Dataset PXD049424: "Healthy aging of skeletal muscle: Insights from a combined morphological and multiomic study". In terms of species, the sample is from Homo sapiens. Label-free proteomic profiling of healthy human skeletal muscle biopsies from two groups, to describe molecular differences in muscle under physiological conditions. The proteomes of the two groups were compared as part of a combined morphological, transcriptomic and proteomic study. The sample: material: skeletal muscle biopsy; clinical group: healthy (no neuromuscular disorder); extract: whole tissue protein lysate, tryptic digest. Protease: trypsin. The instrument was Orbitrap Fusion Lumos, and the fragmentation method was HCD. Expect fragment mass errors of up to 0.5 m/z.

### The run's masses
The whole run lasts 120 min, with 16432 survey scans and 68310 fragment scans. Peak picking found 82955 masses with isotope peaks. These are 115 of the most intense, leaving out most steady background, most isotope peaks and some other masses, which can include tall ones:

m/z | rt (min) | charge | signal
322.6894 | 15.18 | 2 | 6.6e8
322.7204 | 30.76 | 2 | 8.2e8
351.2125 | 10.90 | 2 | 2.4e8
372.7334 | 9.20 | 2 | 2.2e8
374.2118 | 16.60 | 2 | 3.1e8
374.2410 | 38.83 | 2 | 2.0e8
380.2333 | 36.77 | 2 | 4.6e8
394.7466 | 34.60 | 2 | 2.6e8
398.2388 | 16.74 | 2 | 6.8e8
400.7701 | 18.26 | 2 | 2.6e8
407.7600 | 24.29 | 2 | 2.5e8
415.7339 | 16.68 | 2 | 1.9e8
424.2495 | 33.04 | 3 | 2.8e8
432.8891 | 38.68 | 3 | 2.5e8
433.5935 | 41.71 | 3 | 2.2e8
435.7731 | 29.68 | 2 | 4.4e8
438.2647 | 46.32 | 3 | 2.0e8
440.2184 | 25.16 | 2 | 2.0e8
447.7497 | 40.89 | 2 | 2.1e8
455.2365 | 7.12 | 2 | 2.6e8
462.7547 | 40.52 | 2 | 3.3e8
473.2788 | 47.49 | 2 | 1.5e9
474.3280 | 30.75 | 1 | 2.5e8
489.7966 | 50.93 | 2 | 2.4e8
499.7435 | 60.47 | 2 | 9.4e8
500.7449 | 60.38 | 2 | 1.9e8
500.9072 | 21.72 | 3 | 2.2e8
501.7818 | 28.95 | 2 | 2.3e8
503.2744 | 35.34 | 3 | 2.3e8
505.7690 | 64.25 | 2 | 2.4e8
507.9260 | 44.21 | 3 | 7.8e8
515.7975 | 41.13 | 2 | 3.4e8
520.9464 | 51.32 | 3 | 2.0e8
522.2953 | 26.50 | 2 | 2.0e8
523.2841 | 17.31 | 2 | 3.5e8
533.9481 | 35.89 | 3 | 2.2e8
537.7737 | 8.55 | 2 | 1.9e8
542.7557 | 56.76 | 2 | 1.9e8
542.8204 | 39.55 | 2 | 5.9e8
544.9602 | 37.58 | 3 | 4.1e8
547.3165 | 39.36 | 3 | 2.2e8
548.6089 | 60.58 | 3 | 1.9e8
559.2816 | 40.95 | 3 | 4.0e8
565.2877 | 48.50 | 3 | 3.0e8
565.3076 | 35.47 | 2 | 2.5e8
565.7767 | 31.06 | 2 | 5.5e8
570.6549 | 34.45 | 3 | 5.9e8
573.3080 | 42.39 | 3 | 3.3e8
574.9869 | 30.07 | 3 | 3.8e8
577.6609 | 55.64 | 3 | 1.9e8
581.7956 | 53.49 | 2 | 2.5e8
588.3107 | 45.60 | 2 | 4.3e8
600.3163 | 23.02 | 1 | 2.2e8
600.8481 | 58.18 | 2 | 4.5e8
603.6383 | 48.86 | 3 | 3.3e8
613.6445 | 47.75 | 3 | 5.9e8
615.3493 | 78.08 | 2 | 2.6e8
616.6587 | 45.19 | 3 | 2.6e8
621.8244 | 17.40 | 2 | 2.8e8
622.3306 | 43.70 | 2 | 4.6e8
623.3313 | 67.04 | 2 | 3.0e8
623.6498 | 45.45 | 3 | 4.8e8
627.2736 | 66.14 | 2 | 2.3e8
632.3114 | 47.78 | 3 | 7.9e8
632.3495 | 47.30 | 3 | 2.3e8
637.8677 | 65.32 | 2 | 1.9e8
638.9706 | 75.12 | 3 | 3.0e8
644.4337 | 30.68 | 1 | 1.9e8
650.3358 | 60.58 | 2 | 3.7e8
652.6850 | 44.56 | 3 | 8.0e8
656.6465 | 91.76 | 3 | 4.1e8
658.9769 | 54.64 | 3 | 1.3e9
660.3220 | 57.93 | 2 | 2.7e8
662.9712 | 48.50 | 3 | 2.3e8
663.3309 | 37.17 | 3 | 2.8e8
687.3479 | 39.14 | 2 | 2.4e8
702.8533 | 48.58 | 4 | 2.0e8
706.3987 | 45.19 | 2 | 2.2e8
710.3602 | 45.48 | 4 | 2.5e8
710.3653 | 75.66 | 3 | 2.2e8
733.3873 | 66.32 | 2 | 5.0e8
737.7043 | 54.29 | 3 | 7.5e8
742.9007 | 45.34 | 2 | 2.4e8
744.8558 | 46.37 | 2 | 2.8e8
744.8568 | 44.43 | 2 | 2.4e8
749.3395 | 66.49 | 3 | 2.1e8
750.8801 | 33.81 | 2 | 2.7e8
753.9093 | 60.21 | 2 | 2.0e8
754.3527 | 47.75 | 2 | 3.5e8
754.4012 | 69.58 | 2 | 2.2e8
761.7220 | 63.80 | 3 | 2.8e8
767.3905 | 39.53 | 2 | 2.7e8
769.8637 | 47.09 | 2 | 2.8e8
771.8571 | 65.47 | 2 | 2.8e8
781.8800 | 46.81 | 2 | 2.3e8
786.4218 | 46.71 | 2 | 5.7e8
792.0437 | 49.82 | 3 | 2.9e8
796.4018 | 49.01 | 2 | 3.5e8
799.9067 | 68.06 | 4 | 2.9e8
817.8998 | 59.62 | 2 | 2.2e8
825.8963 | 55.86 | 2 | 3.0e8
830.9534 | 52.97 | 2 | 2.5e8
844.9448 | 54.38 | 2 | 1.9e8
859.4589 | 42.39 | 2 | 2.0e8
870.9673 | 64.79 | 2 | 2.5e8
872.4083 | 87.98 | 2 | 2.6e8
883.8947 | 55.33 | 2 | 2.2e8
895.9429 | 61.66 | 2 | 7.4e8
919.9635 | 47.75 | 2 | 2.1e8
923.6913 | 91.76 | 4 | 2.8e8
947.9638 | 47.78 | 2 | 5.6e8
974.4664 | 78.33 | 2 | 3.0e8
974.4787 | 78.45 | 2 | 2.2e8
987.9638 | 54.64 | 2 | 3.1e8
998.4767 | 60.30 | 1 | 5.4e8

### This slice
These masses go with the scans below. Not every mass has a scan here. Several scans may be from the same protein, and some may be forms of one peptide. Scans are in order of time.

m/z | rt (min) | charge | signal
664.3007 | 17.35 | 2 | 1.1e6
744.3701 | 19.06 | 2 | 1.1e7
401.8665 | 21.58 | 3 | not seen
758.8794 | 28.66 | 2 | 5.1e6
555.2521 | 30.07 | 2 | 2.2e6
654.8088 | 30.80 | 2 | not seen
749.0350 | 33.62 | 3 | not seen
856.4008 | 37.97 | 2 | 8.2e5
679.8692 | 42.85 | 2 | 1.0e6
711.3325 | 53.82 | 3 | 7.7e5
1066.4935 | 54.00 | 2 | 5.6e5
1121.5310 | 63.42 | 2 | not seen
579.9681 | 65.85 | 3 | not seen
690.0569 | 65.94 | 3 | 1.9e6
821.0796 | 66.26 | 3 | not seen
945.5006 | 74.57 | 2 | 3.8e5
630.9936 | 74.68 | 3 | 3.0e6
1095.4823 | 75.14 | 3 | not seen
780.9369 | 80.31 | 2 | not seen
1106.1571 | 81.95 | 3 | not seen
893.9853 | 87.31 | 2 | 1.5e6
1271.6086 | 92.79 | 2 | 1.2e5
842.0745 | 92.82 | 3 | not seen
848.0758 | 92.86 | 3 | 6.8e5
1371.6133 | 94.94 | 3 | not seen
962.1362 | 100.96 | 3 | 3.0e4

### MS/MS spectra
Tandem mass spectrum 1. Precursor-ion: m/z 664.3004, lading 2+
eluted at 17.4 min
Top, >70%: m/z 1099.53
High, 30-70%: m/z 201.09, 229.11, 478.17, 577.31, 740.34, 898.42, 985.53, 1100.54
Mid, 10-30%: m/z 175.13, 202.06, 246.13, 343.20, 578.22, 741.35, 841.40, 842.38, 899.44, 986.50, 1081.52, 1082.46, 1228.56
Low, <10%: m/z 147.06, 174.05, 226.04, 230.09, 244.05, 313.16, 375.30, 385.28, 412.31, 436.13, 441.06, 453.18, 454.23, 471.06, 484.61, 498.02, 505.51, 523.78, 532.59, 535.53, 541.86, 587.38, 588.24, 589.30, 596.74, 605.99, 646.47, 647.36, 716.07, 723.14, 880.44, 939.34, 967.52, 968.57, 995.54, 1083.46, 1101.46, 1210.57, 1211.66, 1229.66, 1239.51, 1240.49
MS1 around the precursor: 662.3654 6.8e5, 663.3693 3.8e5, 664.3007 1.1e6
Sequence: VENSGTYVCEAR (highly likely)
From: Titin (TTN, Q8WZ42)
Annotation: 175.13 = y1, 201.09 = a2, 229.11 = b2, 246.13 = y2, 343.20 = b3, 375.30 = y3, 478.17 = y4, 577.31 = y5, 578.22 = y5 isotope, 588.24 = b6, 740.34 = y6, 741.35 = y6 isotope, 841.40 = y7, 842.38 = y7 isotope, 880.44 = y8-H2O, 898.42 = y8, 899.44 = y8 isotope, 967.52 = y9-H2O, 968.57 = y9-H2O isotope, 985.53 = y9, 986.50 = y9 isotope, 1081.52 = y10-H2O, 1082.46 = b10, 1083.46 = b10 isotope, 1099.53 = y10, 1100.54 = y10 isotope, 1210.57 = y11-H2O, 1228.56 = y11, 1229.66 = y11 isotope

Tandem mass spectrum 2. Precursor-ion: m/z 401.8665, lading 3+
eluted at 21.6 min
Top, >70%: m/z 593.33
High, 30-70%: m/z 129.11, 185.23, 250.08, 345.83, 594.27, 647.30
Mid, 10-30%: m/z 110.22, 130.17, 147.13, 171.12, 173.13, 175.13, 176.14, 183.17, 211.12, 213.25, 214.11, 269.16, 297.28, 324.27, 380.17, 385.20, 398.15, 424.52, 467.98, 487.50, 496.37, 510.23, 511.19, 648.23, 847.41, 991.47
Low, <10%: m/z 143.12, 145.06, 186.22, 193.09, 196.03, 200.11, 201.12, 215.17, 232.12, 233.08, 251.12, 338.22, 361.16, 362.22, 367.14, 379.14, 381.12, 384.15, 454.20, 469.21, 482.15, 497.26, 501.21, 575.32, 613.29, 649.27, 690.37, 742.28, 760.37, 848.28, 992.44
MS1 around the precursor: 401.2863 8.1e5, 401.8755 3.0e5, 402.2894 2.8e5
Sequence: VLGSSIHMECK (highly likely)
From: Titin (TTN, Q8WZ42)
Annotation: 110.22 = imm H, 129.11 = y1-H2O, 147.13 = y1, 185.23 = a2, 213.25 = b2, 232.12 = y2-H2O, 250.08 = y2, 324.27 = y5²⁺, 361.16 = y3-H2O, 379.14 = y3, 424.52 = y7²⁺, 467.98 = y8²⁺, 496.37 = y9²⁺, 510.23 = y4, 647.30 = y5, 648.23 = y5 isotope, 760.37 = y6, 847.41 = y7, 848.28 = y7 isotope, 991.47 = y9, 992.44 = y9 isotope

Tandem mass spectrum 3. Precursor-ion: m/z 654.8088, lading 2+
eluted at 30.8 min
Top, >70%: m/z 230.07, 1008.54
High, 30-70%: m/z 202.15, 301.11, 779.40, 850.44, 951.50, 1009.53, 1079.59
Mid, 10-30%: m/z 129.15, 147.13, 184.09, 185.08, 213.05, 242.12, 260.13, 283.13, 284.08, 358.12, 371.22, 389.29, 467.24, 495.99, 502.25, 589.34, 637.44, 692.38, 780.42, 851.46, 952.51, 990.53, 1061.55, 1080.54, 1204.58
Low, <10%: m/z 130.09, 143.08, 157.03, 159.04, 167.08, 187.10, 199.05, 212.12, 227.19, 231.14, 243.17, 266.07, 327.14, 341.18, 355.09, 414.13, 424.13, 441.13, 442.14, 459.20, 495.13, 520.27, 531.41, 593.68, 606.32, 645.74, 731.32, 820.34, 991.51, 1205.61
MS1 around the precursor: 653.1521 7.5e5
Sequence: NDAGTASCSIELK (highly likely)
From: Titin (TTN, Q8WZ42)
Annotation: 129.15 = y1-H2O, 147.13 = y1, 202.15 = a2, 212.12 = b2-H2O, 213.05 = b2-NH3, 230.07 = b2, 242.12 = y2-H2O, 260.13 = y2, 283.13 = b3-H2O, 284.08 = b3-NH3, 301.11 = b3, 341.18 = b4-NH3, 358.12 = b4, 371.22 = y3-H2O, 389.29 = y3, 441.13 = b5-H2O, 459.20 = b5, 467.24 = y9-H2O²⁺, 502.25 = y4, 531.41 = y11-H2O²⁺, 589.34 = y5, 645.74 = precursor-H2O²⁺, 692.38 = y6, 779.40 = y7, 780.42 = y7 isotope, 850.44 = y8, 851.46 = y8 isotope, 951.50 = y9, 952.51 = y9 isotope, 990.53 = y10-H2O, 1008.54 = y10, 1009.53 = y10 isotope, 1061.55 = y11-H2O, 1079.59 = y11, 1080.54 = y11 isotope

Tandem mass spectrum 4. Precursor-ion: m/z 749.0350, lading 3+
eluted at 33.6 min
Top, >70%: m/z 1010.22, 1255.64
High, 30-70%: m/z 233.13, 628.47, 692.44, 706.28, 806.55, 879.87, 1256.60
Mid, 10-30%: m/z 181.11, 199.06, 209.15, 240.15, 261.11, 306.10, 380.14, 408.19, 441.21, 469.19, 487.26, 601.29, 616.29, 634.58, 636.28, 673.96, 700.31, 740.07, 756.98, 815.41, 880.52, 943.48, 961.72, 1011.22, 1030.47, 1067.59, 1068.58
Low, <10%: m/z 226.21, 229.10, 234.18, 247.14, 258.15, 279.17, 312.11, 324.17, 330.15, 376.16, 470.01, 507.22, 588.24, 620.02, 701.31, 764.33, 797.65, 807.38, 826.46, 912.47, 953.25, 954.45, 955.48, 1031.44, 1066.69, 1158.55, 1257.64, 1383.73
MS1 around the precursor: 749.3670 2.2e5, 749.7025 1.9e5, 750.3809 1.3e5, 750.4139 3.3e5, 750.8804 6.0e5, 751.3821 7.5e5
Sequence: EPPYFVEKPQSQDVNPNTR (almost certain)
From: Titin (TTN, Q8WZ42)
Annotation: 199.06 = a2, 209.15 = b2-H2O, 258.15 = y2-H2O, 306.10 = b3-H2O, 324.17 = b3, 408.19 = y7²⁺, 469.19 = b4-H2O or y4-H2O, 487.26 = y4 or b4, 601.29 = y5, 616.29 = b5-H2O, 628.47 = y11²⁺, 673.96 = y17³⁺, 692.44 = y12²⁺, 700.31 = y6, 701.31 = y6 isotope, 706.28 = y18³⁺, 756.98 = y13²⁺, 764.33 = b13-H2O²⁺, 806.55 = y14²⁺, 815.41 = y7, 879.87 = b15²⁺ or y15²⁺, 943.48 = y8, 961.72 = y16²⁺, 1010.22 = y17²⁺, 1030.47 = y9, 1031.44 = y9 isotope, 1158.55 = y10, 1255.64 = y11, 1256.60 = y11 isotope, 1383.73 = y12

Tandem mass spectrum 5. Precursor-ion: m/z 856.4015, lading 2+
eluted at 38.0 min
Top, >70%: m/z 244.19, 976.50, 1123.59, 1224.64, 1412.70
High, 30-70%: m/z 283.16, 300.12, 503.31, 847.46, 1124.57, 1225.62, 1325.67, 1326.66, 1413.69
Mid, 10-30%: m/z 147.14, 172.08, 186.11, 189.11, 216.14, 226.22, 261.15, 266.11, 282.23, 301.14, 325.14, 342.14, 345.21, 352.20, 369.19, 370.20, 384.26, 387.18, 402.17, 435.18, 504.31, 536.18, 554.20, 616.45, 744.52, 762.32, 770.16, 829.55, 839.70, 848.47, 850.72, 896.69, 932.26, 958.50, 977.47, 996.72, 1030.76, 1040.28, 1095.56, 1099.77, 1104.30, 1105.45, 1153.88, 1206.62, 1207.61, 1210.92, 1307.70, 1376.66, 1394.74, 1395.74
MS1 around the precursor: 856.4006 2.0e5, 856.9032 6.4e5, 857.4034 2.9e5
Sequence: NGQSTTFECQITGTPK (highly likely)
From: Titin (TTN, Q8WZ42)
Annotation: 147.14 = y1, 172.08 = b2, 226.22 = y2-H2O, 244.19 = y2, 282.23 = b3-H2O, 283.16 = b3-NH3, 300.12 = b3, 345.21 = y3, 369.19 = b4-H2O, 370.20 = b4-NH3, 384.26 = y4-H2O, 387.18 = b4, 402.17 = y4, 503.31 = y5, 504.31 = y5 isotope, 616.45 = y6, 744.52 = y7, 958.50 = y9-H2O, 976.50 = y9, 977.47 = y9 isotope, 1123.59 = y10, 1124.57 = y10 isotope, 1206.62 = y11-H2O, 1224.64 = y11, 1225.62 = y11 isotope, 1307.70 = y12-H2O, 1325.67 = y12, 1326.66 = y12 isotope, 1412.70 = y13, 1413.69 = y13 isotope

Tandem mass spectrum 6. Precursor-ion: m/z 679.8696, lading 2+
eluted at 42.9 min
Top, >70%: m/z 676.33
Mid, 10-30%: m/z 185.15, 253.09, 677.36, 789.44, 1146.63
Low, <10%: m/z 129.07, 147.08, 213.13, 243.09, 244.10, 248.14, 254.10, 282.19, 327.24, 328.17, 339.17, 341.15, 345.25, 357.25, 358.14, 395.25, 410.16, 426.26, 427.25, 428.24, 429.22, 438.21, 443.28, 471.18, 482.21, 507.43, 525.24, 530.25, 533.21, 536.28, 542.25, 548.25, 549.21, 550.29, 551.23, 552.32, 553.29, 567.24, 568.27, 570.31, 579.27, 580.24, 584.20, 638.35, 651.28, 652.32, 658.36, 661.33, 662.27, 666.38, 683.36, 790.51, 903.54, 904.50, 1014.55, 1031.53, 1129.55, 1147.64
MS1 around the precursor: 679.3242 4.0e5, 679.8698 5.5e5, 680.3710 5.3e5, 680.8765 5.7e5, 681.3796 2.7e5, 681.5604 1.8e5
Sequence: VLDQNIPPSFTK (almost certain)
From: Titin (TTN, Q8WZ42)
Annotation: 129.07 = y1-H2O, 147.08 = y1, 185.15 = a2, 213.13 = b2, 248.14 = y2, 328.17 = b3, 395.25 = y3, 438.21 = b4-H2O, 482.21 = y4, 542.25 = a5, 553.29 = b5-NH3, 570.31 = b5, 579.27 = y5, 580.24 = y5 isotope, 658.36 = y6-H2O, 666.38 = b6-NH3, 676.33 = y6, 677.36 = y6 isotope, 683.36 = b6, 789.44 = y7, 790.51 = y7 isotope, 903.54 = y8, 904.50 = y8 isotope, 1014.55 = y9-NH3, 1031.53 = y9, 1129.55 = y10-NH3, 1146.63 = y10, 1147.64 = y10 isotope

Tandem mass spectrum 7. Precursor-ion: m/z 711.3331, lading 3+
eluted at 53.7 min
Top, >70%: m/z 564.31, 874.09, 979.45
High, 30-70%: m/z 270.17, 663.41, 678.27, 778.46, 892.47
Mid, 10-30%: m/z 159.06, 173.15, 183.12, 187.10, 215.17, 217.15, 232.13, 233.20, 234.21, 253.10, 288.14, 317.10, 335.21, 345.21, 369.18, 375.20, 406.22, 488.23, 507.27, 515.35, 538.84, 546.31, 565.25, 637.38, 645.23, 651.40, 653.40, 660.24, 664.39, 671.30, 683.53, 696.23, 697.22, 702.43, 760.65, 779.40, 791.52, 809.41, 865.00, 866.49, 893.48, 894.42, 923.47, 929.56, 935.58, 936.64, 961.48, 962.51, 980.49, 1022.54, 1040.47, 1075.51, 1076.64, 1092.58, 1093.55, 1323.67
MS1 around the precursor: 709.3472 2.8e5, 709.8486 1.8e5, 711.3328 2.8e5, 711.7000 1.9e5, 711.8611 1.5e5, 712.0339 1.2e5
Sequence: ATDSGTYICQLSNDVGTATSK (highly likely)
From: Titin (TTN, Q8WZ42)
Annotation: 173.15 = b2, 217.15 = y2-NH3, 234.21 = y2, 270.17 = b3-H2O, 288.14 = b3, 335.21 = y3, 375.20 = b4, 406.22 = y4, 507.27 = y5, 546.31 = y6-H2O, 564.31 = y6, 565.25 = y6 isotope, 663.41 = y7, 664.39 = y7 isotope, 678.27 = b7-H2O or b13²⁺, 696.23 = b7, 697.22 = b7 isotope, 778.46 = y8, 779.40 = y8 isotope, 809.41 = b8, 892.47 = y9, 893.48 = y9 isotope, 961.48 = y10-H2O, 962.51 = y10-NH3, 979.45 = y10, 1040.47 = b10, 1075.51 = y11-NH3, 1092.58 = y11, 1093.55 = y11 isotope, 1323.67 = y13

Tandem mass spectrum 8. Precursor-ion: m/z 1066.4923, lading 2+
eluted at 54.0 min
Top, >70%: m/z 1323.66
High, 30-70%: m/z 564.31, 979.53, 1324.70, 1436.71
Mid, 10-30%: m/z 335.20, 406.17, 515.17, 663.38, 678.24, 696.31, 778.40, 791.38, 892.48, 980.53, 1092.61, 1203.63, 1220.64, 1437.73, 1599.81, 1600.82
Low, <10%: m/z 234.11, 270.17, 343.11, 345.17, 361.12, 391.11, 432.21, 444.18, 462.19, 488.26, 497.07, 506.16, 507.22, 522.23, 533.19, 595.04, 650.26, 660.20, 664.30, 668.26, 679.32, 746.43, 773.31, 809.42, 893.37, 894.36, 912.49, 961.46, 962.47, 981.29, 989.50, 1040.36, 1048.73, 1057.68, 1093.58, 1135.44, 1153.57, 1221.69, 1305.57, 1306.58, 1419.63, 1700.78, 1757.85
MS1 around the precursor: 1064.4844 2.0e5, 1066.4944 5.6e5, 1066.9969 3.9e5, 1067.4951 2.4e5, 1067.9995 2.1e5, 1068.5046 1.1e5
The same neutral mass as scan 7, in a different charge state and at about the same time. Recurring here: that scan's y5, y6, y7, y8, y9, y10, y11 and y13.
Sequence: ATDSGTYICQLSNDVGTATSK (highly likely)
From: Titin (TTN, Q8WZ42)
Annotation: 234.11 = y2, 270.17 = b3-H2O, 335.20 = y3, 406.17 = y4, 432.21 = b5, 507.22 = y5, 515.17 = b6-H2O, 533.19 = b6, 564.31 = y6, 663.38 = y7, 664.30 = y7 isotope, 668.26 = a7, 678.24 = b7-H2O, 696.31 = b7, 778.40 = y8, 791.38 = b8-H2O, 809.42 = b8, 892.48 = y9, 893.37 = y9 isotope, 912.49 = b9, 961.46 = y10-H2O, 979.53 = y10, 980.53 = y10 isotope, 1040.36 = b10, 1057.68 = precursor-H2O²⁺, 1092.61 = y11, 1093.58 = y11 isotope, 1135.44 = b11-H2O, 1153.57 = b11, 1203.63 = y12-NH3, 1220.64 = y12, 1221.69 = y12 isotope, 1305.57 = y13-H2O, 1306.58 = y13-NH3, 1323.66 = y13, 1324.70 = y13 isotope, 1419.63 = y14-NH3, 1436.71 = y14, 1437.73 = y14 isotope, 1599.81 = y15, 1600.82 = y15 isotope, 1700.78 = y16, 1757.85 = y17

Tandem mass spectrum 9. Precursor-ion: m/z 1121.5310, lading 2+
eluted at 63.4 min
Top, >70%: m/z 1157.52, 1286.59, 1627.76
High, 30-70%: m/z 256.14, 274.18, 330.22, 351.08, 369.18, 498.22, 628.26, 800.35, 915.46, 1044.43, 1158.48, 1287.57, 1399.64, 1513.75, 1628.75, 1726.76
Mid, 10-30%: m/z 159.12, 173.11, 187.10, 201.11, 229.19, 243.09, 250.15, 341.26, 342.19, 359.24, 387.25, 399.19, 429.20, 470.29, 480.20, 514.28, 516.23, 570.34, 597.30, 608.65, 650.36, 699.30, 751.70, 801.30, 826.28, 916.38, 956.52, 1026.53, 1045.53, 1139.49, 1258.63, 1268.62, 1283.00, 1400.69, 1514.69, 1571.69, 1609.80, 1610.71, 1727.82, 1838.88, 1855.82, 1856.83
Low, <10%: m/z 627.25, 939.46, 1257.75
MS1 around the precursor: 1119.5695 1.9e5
Sequence: SVSLEVNNLELEDTANYTCK (highly likely)
From: Titin (TTN, Q8WZ42)
Annotation: 159.12 = a2, 187.10 = b2, 250.15 = y2, 256.14 = b3-H2O, 274.18 = b3, 351.08 = y3, 359.24 = a4, 369.18 = b4-H2O, 387.25 = b4, 498.22 = b5-H2O, 514.28 = y4, 516.23 = b5, 570.34 = y10-H2O²⁺, 597.30 = b6-H2O, 628.26 = y5, 699.30 = y6, 800.35 = y7, 801.30 = y7 isotope, 826.28 = b8-NH3, 915.46 = y8, 916.38 = y8 isotope, 939.46 = b9-NH3, 956.52 = b9, 1044.43 = y9, 1045.53 = y9 isotope, 1139.49 = y10-H2O, 1157.52 = y10, 1158.48 = y10 isotope, 1268.62 = y11-H2O, 1286.59 = y11, 1287.57 = y11 isotope, 1399.64 = y12, 1400.69 = y12 isotope, 1513.75 = y13, 1514.69 = y13 isotope, 1609.80 = y14-H2O, 1610.71 = y14-NH3, 1627.76 = y14, 1628.75 = y14 isotope, 1726.76 = y15, 1727.82 = y15 isotope, 1838.88 = y16-NH3, 1855.82 = y16, 1856.83 = y16 isotope

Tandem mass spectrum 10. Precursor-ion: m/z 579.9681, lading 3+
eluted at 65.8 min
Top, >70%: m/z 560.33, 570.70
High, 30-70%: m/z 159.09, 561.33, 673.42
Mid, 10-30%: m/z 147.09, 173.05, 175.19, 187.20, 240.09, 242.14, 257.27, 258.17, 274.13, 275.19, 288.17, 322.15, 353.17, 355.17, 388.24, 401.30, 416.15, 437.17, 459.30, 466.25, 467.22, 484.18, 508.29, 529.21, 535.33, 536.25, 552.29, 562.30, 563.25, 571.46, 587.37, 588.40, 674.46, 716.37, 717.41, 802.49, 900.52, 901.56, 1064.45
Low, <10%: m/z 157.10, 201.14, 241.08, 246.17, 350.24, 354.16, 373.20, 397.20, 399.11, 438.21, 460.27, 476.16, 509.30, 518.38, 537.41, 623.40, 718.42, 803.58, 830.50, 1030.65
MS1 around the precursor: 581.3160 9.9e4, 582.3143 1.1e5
Sequence: VSWYLDGNEITAIQK picked at isotope +1 (almost certain)
From: Titin (TTN, Q8WZ42)
Annotation: 147.09 = y1, 159.09 = imm W, 187.20 = b2 or b3²⁺, 258.17 = y2-NH3, 275.19 = y2, 355.17 = b3-H2O, 373.20 = b3, 388.24 = y3, 459.30 = y4, 508.29 = a4, 536.25 = b4, 560.33 = y5, 561.33 = y5 isotope, 673.42 = y6, 674.46 = y6 isotope, 802.49 = y7, 1064.45 = b9

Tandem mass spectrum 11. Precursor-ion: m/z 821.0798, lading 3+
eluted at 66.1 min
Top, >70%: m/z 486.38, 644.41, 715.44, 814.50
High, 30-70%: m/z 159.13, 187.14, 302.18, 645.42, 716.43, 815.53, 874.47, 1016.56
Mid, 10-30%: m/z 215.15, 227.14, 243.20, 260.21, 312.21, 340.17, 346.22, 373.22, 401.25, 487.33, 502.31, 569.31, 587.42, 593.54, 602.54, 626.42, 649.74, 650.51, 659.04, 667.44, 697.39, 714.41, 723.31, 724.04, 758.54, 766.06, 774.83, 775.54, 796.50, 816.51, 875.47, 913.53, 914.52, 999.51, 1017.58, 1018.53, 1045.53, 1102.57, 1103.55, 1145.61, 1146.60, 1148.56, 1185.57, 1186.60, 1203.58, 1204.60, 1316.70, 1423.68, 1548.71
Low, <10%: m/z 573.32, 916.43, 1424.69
Sequence: SVDVTEKDPMTLECVVAGTPELK (highly likely)
From: Titin (TTN, Q8WZ42)
Annotation: 159.13 = a2, 187.14 = b2, 243.20 = y2-NH3, 260.21 = y2, 302.18 = b3, 373.22 = a4, 401.25 = b4, 486.38 = y4, 487.33 = y4 isotope, 502.31 = b5, 569.31 = y5-H2O, 573.32 = y11²⁺, 587.42 = y5, 593.54 = b11-H2O²⁺, 602.54 = b11²⁺, 626.42 = y6-H2O, 644.41 = y6, 645.42 = y6 isotope, 659.04 = b12²⁺, 697.39 = y7-H2O, 714.41 = b13-H2O²⁺, 715.44 = y7, 716.43 = y7 isotope, 723.31 = b13²⁺, 766.06 = b14-H2O²⁺, 774.83 = b14²⁺, 796.50 = y8-H2O, 814.50 = y8, 815.53 = y8 isotope, 874.47 = b8, 875.47 = b8 isotope, 913.53 = y9, 914.52 = y9 isotope, 916.43 = y17²⁺, 999.51 = y10-NH3, 1016.56 = y10, 1017.58 = y10 isotope, 1102.57 = b10, 1103.55 = b10 isotope, 1145.61 = y11, 1146.60 = y11 isotope, 1185.57 = b11-H2O, 1186.60 = b11-H2O isotope, 1203.58 = b11, 1204.60 = b11 isotope, 1316.70 = b12, 1548.71 = b14

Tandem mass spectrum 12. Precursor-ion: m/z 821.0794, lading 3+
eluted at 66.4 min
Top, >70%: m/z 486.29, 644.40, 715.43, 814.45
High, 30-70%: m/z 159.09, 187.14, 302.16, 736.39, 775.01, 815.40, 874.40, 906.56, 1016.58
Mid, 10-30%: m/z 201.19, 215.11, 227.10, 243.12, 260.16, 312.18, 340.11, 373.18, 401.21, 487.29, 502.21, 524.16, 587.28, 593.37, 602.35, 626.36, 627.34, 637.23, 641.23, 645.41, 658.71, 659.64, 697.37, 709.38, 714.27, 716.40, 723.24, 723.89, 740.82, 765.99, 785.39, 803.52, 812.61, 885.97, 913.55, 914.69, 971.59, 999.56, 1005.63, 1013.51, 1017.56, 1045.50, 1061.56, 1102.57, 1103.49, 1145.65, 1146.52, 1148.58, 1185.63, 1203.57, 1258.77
The same precursor as scan 11 and at about the same time. The peaks in common include scan 11's y4, y5, y6, y7, y8, y9, y10 and y11.
Sequence: SVDVTEKDPMTLECVVAGTPELK (highly likely)
From: Titin (TTN, Q8WZ42)
Annotation: 159.09 = a2, 187.14 = b2, 260.16 = y2, 302.16 = b3, 401.21 = b4, 486.29 = y4, 487.29 = y4 isotope, 502.21 = b5, 587.28 = y5, 593.37 = b11-H2O²⁺, 602.35 = b11²⁺, 626.36 = y6-H2O, 644.40 = y6, 645.41 = y6 isotope, 658.71 = b12²⁺, 697.37 = y7-H2O, 715.43 = y7, 716.40 = y7 isotope, 723.24 = b13²⁺, 765.99 = b14-H2O²⁺, 775.01 = b14²⁺, 814.45 = y8, 874.40 = b8, 913.55 = y9, 914.69 = y9 isotope, 971.59 = b9 or y18-H2O²⁺, 999.56 = y10-NH3, 1016.58 = y10, 1017.56 = y10 isotope, 1102.57 = b10, 1103.49 = b10 isotope, 1145.65 = y11, 1146.52 = y11 isotope, 1203.57 = b11, 1258.77 = y12

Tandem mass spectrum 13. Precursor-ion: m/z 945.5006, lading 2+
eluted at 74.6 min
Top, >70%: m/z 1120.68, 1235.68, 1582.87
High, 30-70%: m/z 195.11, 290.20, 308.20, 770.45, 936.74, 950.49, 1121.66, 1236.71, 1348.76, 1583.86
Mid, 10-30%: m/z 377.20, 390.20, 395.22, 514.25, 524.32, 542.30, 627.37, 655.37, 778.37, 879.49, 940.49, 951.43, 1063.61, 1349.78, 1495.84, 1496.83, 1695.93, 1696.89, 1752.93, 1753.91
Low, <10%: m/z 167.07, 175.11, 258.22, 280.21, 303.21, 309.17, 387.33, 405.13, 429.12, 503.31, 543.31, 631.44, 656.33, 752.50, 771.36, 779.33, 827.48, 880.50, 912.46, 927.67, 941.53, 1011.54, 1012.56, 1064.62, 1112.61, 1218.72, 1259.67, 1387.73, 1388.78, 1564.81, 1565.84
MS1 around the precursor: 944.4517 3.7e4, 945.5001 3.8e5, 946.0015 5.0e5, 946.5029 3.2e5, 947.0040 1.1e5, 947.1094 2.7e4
Sequence: HGISFIDGLATFQISGAR (almost certain)
From: Titin (TTN, Q8WZ42)
Annotation: 167.07 = a2, 175.11 = y1, 195.11 = b2, 280.21 = a3, 290.20 = b3-H2O, 303.21 = y3, 308.20 = b3, 377.20 = b4-H2O, 390.20 = y4, 395.22 = b4, 503.31 = y5, 514.25 = a5, 524.32 = b5-H2O, 542.30 = b5, 543.31 = b5 isotope, 627.37 = a6, 631.44 = y6, 655.37 = b6, 656.33 = b6 isotope, 752.50 = b7-H2O, 770.45 = b7, 771.36 = b7 isotope, 778.37 = y7, 779.33 = y7 isotope, 827.48 = b8, 879.49 = y8, 880.50 = y8 isotope, 912.46 = a9, 936.74 = precursor-H2O²⁺, 940.49 = b9, 941.53 = b9 isotope, 950.49 = y9, 951.43 = y9 isotope, 1011.54 = b10, 1012.56 = b10 isotope, 1063.61 = y10, 1064.62 = y10 isotope, 1112.61 = b11, 1120.68 = y11, 1121.66 = y11 isotope, 1218.72 = y12-NH3, 1235.68 = y12, 1236.71 = y12 isotope, 1259.67 = b12, 1348.76 = y13, 1349.78 = y13 isotope, 1387.73 = b13, 1388.78 = b13 isotope, 1495.84 = y14, 1496.83 = y14 isotope, 1564.81 = y15-H2O, 1582.87 = y15, 1583.86 = y15 isotope, 1695.93 = y16, 1696.89 = y16 isotope, 1752.93 = y17, 1753.91 = y17 isotope

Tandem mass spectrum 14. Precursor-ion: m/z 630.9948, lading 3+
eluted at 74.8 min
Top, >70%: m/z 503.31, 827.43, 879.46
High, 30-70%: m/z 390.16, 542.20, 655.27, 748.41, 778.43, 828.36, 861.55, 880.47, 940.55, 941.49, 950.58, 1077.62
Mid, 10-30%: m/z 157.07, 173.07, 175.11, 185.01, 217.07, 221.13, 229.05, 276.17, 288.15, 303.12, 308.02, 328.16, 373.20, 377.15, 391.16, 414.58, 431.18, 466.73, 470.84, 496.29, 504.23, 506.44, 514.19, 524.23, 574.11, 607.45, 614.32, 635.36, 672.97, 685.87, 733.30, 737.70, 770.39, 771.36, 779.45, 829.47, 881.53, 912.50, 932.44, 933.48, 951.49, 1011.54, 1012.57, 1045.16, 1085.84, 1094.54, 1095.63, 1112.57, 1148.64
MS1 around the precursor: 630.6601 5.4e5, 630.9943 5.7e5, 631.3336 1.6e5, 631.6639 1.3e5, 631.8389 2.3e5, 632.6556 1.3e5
Compared with scan 13, this peptide measures about 0.98 Da heavier. The peaks in common include that scan's b8, b9, b10, b11, y1, y3, y4 and y5.
Sequence: HGISFIDGLATFQ[Deamidated]ISGAR (more likely than not); HGISFIDGLATFQISGAR picked at isotope +1 (less likely)
From: Titin (TTN, Q8WZ42)
Annotation for the first candidate: 157.07 = y1-H2O, 175.11 = y1, 303.12 = y3, 328.16 = b6²⁺, 373.20 = y4-NH3, 390.16 = y4, 391.16 = y4 isotope, 470.84 = b9²⁺, 503.31 = y5, 504.23 = y5 isotope, 506.44 = b10²⁺, 524.23 = b5-H2O, 542.20 = b5, 614.32 = y6-H2O, 655.27 = b6, 685.87 = b13-H2O²⁺, 770.39 = b7, 771.36 = b7 isotope, 779.45 = y7, 827.43 = b8, 828.36 = b8 isotope, 880.47 = y8, 881.53 = y8 isotope, 940.55 = b9, 1011.54 = b10, 1012.57 = b10 isotope, 1094.54 = b11-H2O, 1095.63 = b11-H2O isotope, 1112.57 = b11

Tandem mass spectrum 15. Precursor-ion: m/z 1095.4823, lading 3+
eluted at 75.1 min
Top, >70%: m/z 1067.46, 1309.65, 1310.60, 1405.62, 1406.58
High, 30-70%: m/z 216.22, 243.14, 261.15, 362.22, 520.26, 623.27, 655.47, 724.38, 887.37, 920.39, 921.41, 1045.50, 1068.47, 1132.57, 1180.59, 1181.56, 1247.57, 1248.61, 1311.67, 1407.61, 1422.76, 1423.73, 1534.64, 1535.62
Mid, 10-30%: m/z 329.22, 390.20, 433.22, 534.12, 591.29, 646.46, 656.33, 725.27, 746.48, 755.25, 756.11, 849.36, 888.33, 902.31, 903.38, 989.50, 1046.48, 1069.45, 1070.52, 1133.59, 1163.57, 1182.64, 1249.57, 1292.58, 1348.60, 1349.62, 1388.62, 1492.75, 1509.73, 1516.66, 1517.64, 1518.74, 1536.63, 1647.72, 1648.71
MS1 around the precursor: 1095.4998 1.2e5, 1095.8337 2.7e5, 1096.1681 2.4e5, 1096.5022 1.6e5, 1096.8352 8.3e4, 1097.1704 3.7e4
Sequence: FSFHDNTAFLEISQLEGTDSGTYTCSATNK (highly likely)
From: Titin (TTN, Q8WZ42)
Annotation: 243.14 = y2-H2O, 261.15 = y2, 362.22 = y3, 433.22 = y4, 520.26 = y5, 534.12 = b9²⁺, 623.27 = y6, 655.47 = b11²⁺, 724.38 = y7, 725.27 = y7 isotope, 755.25 = b13²⁺, 849.36 = b7, 887.37 = y8, 903.38 = b8-NH3, 920.39 = b8, 1045.50 = y10, 1046.48 = y10 isotope, 1067.46 = b9, 1068.47 = b9 isotope, 1132.57 = y11, 1133.59 = y11 isotope, 1163.57 = b10-NH3, 1180.59 = b10, 1181.56 = b10 isotope, 1247.57 = y12, 1248.61 = y12 isotope, 1292.58 = b11-NH3, 1309.65 = b11, 1348.60 = y13, 1349.62 = y13 isotope, 1388.62 = y14-NH3, 1405.62 = y14, 1406.58 = y14 isotope, 1422.76 = b12, 1492.75 = b13-NH3, 1509.73 = b13, 1516.66 = y15-H2O or y28-H2O²⁺, 1534.64 = y15, 1535.62 = y15 isotope, 1647.72 = y16, 1648.71 = y16 isotope

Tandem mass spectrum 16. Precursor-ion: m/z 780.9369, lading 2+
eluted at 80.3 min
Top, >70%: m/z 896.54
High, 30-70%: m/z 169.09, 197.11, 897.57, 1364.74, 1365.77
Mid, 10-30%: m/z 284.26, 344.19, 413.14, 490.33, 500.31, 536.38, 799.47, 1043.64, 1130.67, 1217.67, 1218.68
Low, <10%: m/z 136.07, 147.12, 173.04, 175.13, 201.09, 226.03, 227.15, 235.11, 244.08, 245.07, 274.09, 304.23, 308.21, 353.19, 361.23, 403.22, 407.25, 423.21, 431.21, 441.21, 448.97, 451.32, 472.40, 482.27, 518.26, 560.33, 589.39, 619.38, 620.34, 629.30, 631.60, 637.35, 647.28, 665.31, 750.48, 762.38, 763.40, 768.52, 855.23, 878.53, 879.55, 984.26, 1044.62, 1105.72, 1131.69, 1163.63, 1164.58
Sequence: PVFSSFPPIVETLK (almost certain)
From: Titin (TTN, Q8WZ42)
Annotation: 147.12 = y1, 169.09 = a2, 197.11 = b2, 344.19 = b3, 361.23 = y3, 403.22 = a4, 413.14 = b4-H2O, 431.21 = b4, 448.97 = y8²⁺, 472.40 = y4-H2O, 490.33 = y4, 500.31 = b5-H2O, 518.26 = b5, 589.39 = y5, 637.35 = a6, 647.28 = b6-H2O, 665.31 = b6, 762.38 = b7, 799.47 = y7, 878.53 = y8-H2O, 879.55 = y8-NH3, 896.54 = y8, 897.57 = y8 isotope, 1043.64 = y9, 1044.62 = y9 isotope, 1130.67 = y10, 1131.69 = y10 isotope, 1217.67 = y11, 1218.68 = y11 isotope, 1364.74 = y12, 1365.77 = y12 isotope

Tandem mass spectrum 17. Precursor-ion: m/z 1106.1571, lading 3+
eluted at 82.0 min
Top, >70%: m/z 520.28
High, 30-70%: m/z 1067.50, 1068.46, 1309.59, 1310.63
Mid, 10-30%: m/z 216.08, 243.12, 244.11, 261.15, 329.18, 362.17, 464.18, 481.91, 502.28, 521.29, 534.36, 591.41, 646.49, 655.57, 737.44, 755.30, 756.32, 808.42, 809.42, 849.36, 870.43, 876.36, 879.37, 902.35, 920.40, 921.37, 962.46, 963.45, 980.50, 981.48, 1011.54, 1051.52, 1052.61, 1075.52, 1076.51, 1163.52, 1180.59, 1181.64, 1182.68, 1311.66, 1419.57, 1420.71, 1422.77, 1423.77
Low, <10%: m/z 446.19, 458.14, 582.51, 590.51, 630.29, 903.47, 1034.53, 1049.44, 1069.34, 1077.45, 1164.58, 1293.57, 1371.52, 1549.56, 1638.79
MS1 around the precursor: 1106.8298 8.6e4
Sequence: FSFHDNTAFLEISQLEGTDSGTYTC[+31.9898]SATNK (about even)
From: Titin (TTN, Q8WZ42), if the peptide is right
Annotation: 243.12 = y2-H2O, 261.15 = y2, 362.17 = y3, 502.28 = y5-H2O or b4-NH3, 520.28 = y5, 521.29 = y5 isotope, 534.36 = b9²⁺, 655.57 = b11²⁺, 755.30 = b13²⁺, 756.32 = y7, 849.36 = b7, 876.36 = b15²⁺, 902.35 = y8-NH3 or b8-H2O, 920.40 = b8, 921.37 = b8 isotope, 1049.44 = b9-H2O, 1067.50 = b9, 1077.45 = y10, 1163.52 = b10-NH3, 1180.59 = b10, 1181.64 = b10 isotope, 1309.59 = b11, 1419.57 = y14-H2O, 1422.77 = b12, 1423.77 = b12 isotope

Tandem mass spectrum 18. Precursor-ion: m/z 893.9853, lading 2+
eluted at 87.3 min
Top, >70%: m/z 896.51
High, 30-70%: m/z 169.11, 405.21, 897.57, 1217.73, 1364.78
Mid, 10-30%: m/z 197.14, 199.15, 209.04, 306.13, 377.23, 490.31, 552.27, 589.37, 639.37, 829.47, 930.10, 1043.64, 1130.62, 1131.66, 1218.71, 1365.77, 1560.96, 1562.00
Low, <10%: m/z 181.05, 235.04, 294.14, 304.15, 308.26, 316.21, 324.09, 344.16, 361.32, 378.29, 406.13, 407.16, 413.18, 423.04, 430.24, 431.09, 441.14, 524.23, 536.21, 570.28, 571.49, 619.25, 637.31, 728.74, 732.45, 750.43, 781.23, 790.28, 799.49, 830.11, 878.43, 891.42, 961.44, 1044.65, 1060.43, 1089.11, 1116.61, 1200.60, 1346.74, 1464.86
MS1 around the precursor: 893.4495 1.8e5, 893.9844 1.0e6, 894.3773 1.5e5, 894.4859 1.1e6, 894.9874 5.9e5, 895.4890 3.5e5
Against scan 16, this peptide measures about 226.10 Da heavier. Recurring here: scan 16's y4, y5, y7, y8, y9, y10, y11 and y12. Shifted by that mass: scan 16's b3 to 570.28 (b5 here), b6 to 891.42 (b8 here).
Sequence: EPPVFSSFPPIVETLK (almost certain)
From: Titin (TTN, Q8WZ42)
Annotation: 199.15 = a2, 209.04 = b2-H2O, 306.13 = b3-H2O, 324.09 = b3, 344.16 = y3-NH3, 361.32 = y3, 405.21 = b4-H2O, 406.13 = b4-H2O isotope, 490.31 = y4, 552.27 = b5-H2O, 570.28 = b5, 571.49 = y5-H2O, 589.37 = y5, 639.37 = b6-H2O, 732.45 = y13²⁺, 799.49 = y7, 829.47 = y15²⁺, 891.42 = b8, 896.51 = y8, 897.57 = y8 isotope, 1043.64 = y9, 1044.65 = y9 isotope, 1130.62 = y10, 1131.66 = y10 isotope, 1200.60 = y11-NH3, 1217.73 = y11, 1218.71 = y11 isotope, 1346.74 = y12-H2O, 1364.78 = y12, 1365.77 = y12 isotope, 1560.96 = y14, 1562.00 = y14 isotope

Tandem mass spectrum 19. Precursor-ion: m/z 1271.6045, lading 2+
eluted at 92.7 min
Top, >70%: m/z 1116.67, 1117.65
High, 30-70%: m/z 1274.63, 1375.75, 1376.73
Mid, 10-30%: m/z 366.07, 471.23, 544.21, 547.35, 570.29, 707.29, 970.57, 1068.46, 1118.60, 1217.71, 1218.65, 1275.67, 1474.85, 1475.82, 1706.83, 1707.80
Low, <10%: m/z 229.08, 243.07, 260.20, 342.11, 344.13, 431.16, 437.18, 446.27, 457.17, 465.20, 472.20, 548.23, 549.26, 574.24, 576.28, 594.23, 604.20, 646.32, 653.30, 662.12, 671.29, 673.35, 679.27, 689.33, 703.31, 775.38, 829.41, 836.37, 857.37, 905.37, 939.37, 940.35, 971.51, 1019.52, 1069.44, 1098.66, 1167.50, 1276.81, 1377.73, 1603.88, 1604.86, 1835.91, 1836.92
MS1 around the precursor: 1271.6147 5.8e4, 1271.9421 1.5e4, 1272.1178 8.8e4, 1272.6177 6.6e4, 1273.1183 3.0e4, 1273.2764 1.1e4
Sequence: YSDVELECEVTGTPPFEVTWLK (highly likely)
From: Titin (TTN, Q8WZ42)
Annotation: 260.20 = y2, 366.07 = b3, 437.18 = a4, 446.27 = y3, 465.20 = b4, 547.35 = y4, 548.23 = y4 isotope, 576.28 = b5-H2O, 594.23 = b5, 646.32 = y5, 679.27 = a6, 689.33 = b6-H2O, 707.29 = b6, 775.38 = y6, 836.37 = b7, 939.37 = b8, 1019.52 = y8, 1068.46 = b9, 1069.44 = b9 isotope, 1098.66 = y9-H2O, 1116.67 = y9, 1117.65 = y9 isotope, 1167.50 = b10, 1217.71 = y10, 1218.65 = y10 isotope, 1274.63 = y11, 1275.67 = y11 isotope, 1375.75 = y12, 1376.73 = y12 isotope, 1474.85 = y13, 1475.82 = y13 isotope, 1603.88 = y14, 1604.86 = y14 isotope, 1706.83 = y15, 1707.80 = y15 isotope, 1835.91 = y16

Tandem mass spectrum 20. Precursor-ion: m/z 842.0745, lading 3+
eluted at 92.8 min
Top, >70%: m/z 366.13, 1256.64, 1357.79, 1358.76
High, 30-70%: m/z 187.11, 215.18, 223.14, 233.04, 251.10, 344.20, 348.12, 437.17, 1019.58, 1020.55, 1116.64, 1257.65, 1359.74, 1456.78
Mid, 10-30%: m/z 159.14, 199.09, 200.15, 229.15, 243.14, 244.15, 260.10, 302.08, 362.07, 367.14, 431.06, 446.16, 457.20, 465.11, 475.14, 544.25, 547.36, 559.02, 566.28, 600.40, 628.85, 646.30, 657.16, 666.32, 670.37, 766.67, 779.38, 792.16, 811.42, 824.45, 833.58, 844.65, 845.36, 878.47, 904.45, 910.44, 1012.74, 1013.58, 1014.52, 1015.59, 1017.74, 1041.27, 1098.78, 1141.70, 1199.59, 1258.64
Sequence: YSDVELECEVTGT[-18.0106]PPFEVTWLK (about even)
From: Titin (TTN, Q8WZ42), if the peptide is right
Annotation: 159.14 = imm W, 223.14 = a2, 233.04 = b2-H2O, 243.14 = y2-NH3, 251.10 = b2, 260.10 = y2, 348.12 = b3-H2O, 366.13 = b3, 367.14 = b3 isotope, 437.17 = a4, 446.16 = y3, 465.11 = b4, 547.36 = y4, 559.02 = y9²⁺, 566.28 = a5, 600.40 = y10²⁺, 628.85 = y11²⁺, 646.30 = y5, 670.37 = y12-H2O²⁺, 845.36 = y15²⁺, 904.45 = y7-H2O, 1019.58 = y8, 1020.55 = y8 isotope, 1116.64 = y9, 1199.59 = y10, 1256.64 = y11, 1257.65 = y11 isotope, 1357.79 = y12, 1358.76 = y12 isotope, 1456.78 = y13

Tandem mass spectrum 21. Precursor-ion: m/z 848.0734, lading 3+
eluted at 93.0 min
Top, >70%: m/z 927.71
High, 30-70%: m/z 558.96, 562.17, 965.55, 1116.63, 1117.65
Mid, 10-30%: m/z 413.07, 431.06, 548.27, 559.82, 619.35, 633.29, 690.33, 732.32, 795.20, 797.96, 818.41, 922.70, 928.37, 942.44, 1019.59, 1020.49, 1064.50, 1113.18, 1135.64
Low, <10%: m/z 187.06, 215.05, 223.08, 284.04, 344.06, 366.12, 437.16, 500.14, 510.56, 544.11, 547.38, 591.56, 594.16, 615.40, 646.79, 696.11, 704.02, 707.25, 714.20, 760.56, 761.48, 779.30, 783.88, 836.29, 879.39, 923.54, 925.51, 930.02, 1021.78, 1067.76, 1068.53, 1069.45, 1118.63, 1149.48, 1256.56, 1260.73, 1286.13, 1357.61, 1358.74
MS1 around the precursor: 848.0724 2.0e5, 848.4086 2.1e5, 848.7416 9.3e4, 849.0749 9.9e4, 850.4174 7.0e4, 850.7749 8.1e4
The same neutral mass as scan 19, at another charge and at about the same time. Shared peaks include that scan's b3, b5, b6, b7, b9, y4, y8 and y9.
Sequence: YSDVELECEVTGTPPFEVTWLK (highly likely)
From: Titin (TTN, Q8WZ42)
Annotation: 223.08 = a2, 366.12 = b3, 510.56 = y8²⁺, 547.38 = y4, 558.96 = y9²⁺, 594.16 = b5, 707.25 = b6, 714.20 = b13²⁺, 818.41 = b7-H2O, 836.29 = b7, 922.70 = y7, 923.54 = y7 isotope, 1019.59 = y8, 1068.53 = b9, 1069.45 = b9 isotope, 1116.63 = y9, 1117.65 = y9 isotope, 1149.48 = b10-H2O, 1358.74 = y12-NH3

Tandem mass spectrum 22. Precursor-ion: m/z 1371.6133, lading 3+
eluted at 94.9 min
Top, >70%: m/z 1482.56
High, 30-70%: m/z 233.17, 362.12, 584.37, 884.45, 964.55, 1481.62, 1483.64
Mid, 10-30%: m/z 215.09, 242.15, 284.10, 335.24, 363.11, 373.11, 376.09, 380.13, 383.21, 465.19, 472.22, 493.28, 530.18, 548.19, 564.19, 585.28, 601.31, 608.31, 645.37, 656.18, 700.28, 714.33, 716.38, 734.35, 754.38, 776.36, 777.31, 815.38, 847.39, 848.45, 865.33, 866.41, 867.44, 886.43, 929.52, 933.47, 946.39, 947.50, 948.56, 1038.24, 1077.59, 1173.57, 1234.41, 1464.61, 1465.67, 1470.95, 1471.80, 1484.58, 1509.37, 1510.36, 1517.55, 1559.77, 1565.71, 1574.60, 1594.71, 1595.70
Sequence: MTFIDSVAVIQMNNLSTEDSGDFICEAQNPAGSTSCSTK picked at isotope +1 (more likely than not)
From: Titin (TTN, Q8WZ42), if the peptide is right
Annotation: 215.09 = b2-H2O, 233.17 = b2, 335.24 = y3, 362.12 = b3-H2O, 363.11 = b3-H2O isotope, 380.13 = b3, 493.28 = b4, 608.31 = b5, 776.36 = b7-H2O, 847.39 = b8-H2O, 848.45 = b8-H2O isotope, 865.33 = b8, 866.41 = b8 isotope, 964.55 = b9, 1077.59 = b10, 1465.67 = y15-H2O, 1483.64 = y15, 1484.58 = y15 isotope, 1565.71 = y30-H2O²⁺, 1574.60 = y30²⁺

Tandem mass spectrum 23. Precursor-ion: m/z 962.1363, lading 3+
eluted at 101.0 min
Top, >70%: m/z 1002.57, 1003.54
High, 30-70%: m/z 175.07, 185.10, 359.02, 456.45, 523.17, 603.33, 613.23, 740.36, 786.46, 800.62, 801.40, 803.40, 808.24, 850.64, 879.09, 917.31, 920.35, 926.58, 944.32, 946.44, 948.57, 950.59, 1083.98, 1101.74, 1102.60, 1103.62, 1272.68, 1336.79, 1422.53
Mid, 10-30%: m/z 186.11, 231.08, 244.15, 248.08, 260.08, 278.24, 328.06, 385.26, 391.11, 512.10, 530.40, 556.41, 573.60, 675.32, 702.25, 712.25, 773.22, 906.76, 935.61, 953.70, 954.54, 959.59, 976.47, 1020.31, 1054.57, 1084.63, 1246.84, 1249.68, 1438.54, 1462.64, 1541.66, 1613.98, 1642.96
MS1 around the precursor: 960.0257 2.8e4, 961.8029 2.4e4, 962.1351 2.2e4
Sequence: DDQILDEDDNVYISFVDSVATLQ[Deamidated]IR (more likely than not)
From: Titin (TTN, Q8WZ42), if the peptide is right
Annotation: 175.07 = y1, 231.08 = b2, 359.02 = b3, 530.40 = y4, 702.25 = y6, 801.40 = y7, 944.32 = b8, 1003.54 = y9, 1102.60 = y10, 1103.62 = y10 isotope, 1249.68 = y11, 1336.79 = y12

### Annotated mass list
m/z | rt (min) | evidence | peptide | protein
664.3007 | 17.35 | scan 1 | VENSGTYVCEAR | TTN
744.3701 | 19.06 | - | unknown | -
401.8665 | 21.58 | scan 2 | VLGSSIHMECK | TTN
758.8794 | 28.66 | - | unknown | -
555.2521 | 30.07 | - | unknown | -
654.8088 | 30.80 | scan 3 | NDAGTASCSIELK | TTN
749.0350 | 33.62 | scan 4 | EPPYFVEKPQSQDVNPNTR | TTN
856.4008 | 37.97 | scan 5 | NGQSTTFECQITGTPK | TTN
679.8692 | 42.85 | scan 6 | VLDQNIPPSFTK | TTN
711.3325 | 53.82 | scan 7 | ATDSGTYICQLSNDVGTATSK | TTN
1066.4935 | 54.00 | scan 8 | ATDSGTYICQLSNDVGTATSK | TTN
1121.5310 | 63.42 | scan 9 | SVSLEVNNLELEDTANYTCK | TTN
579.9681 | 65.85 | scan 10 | VSWYLDGNEITAIQK picked at isotope +1 | TTN
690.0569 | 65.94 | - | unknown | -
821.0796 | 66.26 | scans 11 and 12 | SVDVTEKDPMTLECVVAGTPELK | TTN
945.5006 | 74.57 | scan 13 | HGISFIDGLATFQISGAR | TTN
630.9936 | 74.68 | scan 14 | HGISFIDGLATFQ[Deamidated]ISGAR (modification uncertain) | TTN
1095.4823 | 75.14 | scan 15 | FSFHDNTAFLEISQLEGTDSGTYTCSATNK | TTN
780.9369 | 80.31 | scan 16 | PVFSSFPPIVETLK | TTN
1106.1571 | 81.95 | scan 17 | FSFHDNTAFLEISQLEGTDSGTYTC[+31.9898]SATNK (only a guess) | TTN, if the peptide is right
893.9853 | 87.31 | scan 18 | EPPVFSSFPPIVETLK | TTN
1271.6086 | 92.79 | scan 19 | YSDVELECEVTGTPPFEVTWLK | TTN
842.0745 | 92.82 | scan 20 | YSDVELECEVTGT[-18.0106]PPFEVTWLK (only a guess) | TTN, if the peptide is right
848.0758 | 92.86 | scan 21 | YSDVELECEVTGTPPFEVTWLK | TTN
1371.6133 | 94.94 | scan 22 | MTFIDSVAVIQMNNLSTEDSGDFICEAQNPAGSTSCSTK picked at isotope +1 (uncertain) | TTN, if the peptide is right
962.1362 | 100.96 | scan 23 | DDQILDEDDNVYISFVDSVATLQ[Deamidated]IR (uncertain) | TTN, if the peptide is right

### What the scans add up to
- Scans 1, 2, 3, 4, 5, 6, 7, 8, 9, 10, 11, 12, 13, 14, 15, 16, 18, 19 and 21: 15 peptides of Titin (TTN, Q8WZ42). These scans cover residues 5650-5679, 5693-5711, 5759-5779, 5802-5817, 5820-5877, 5896-5917, 6076-6098, 6157-6168, 6176-6186, 6218-6237 and 6442-6457 of its 34350 residues. Scans 17, 20, 22 and 23 may belong here too.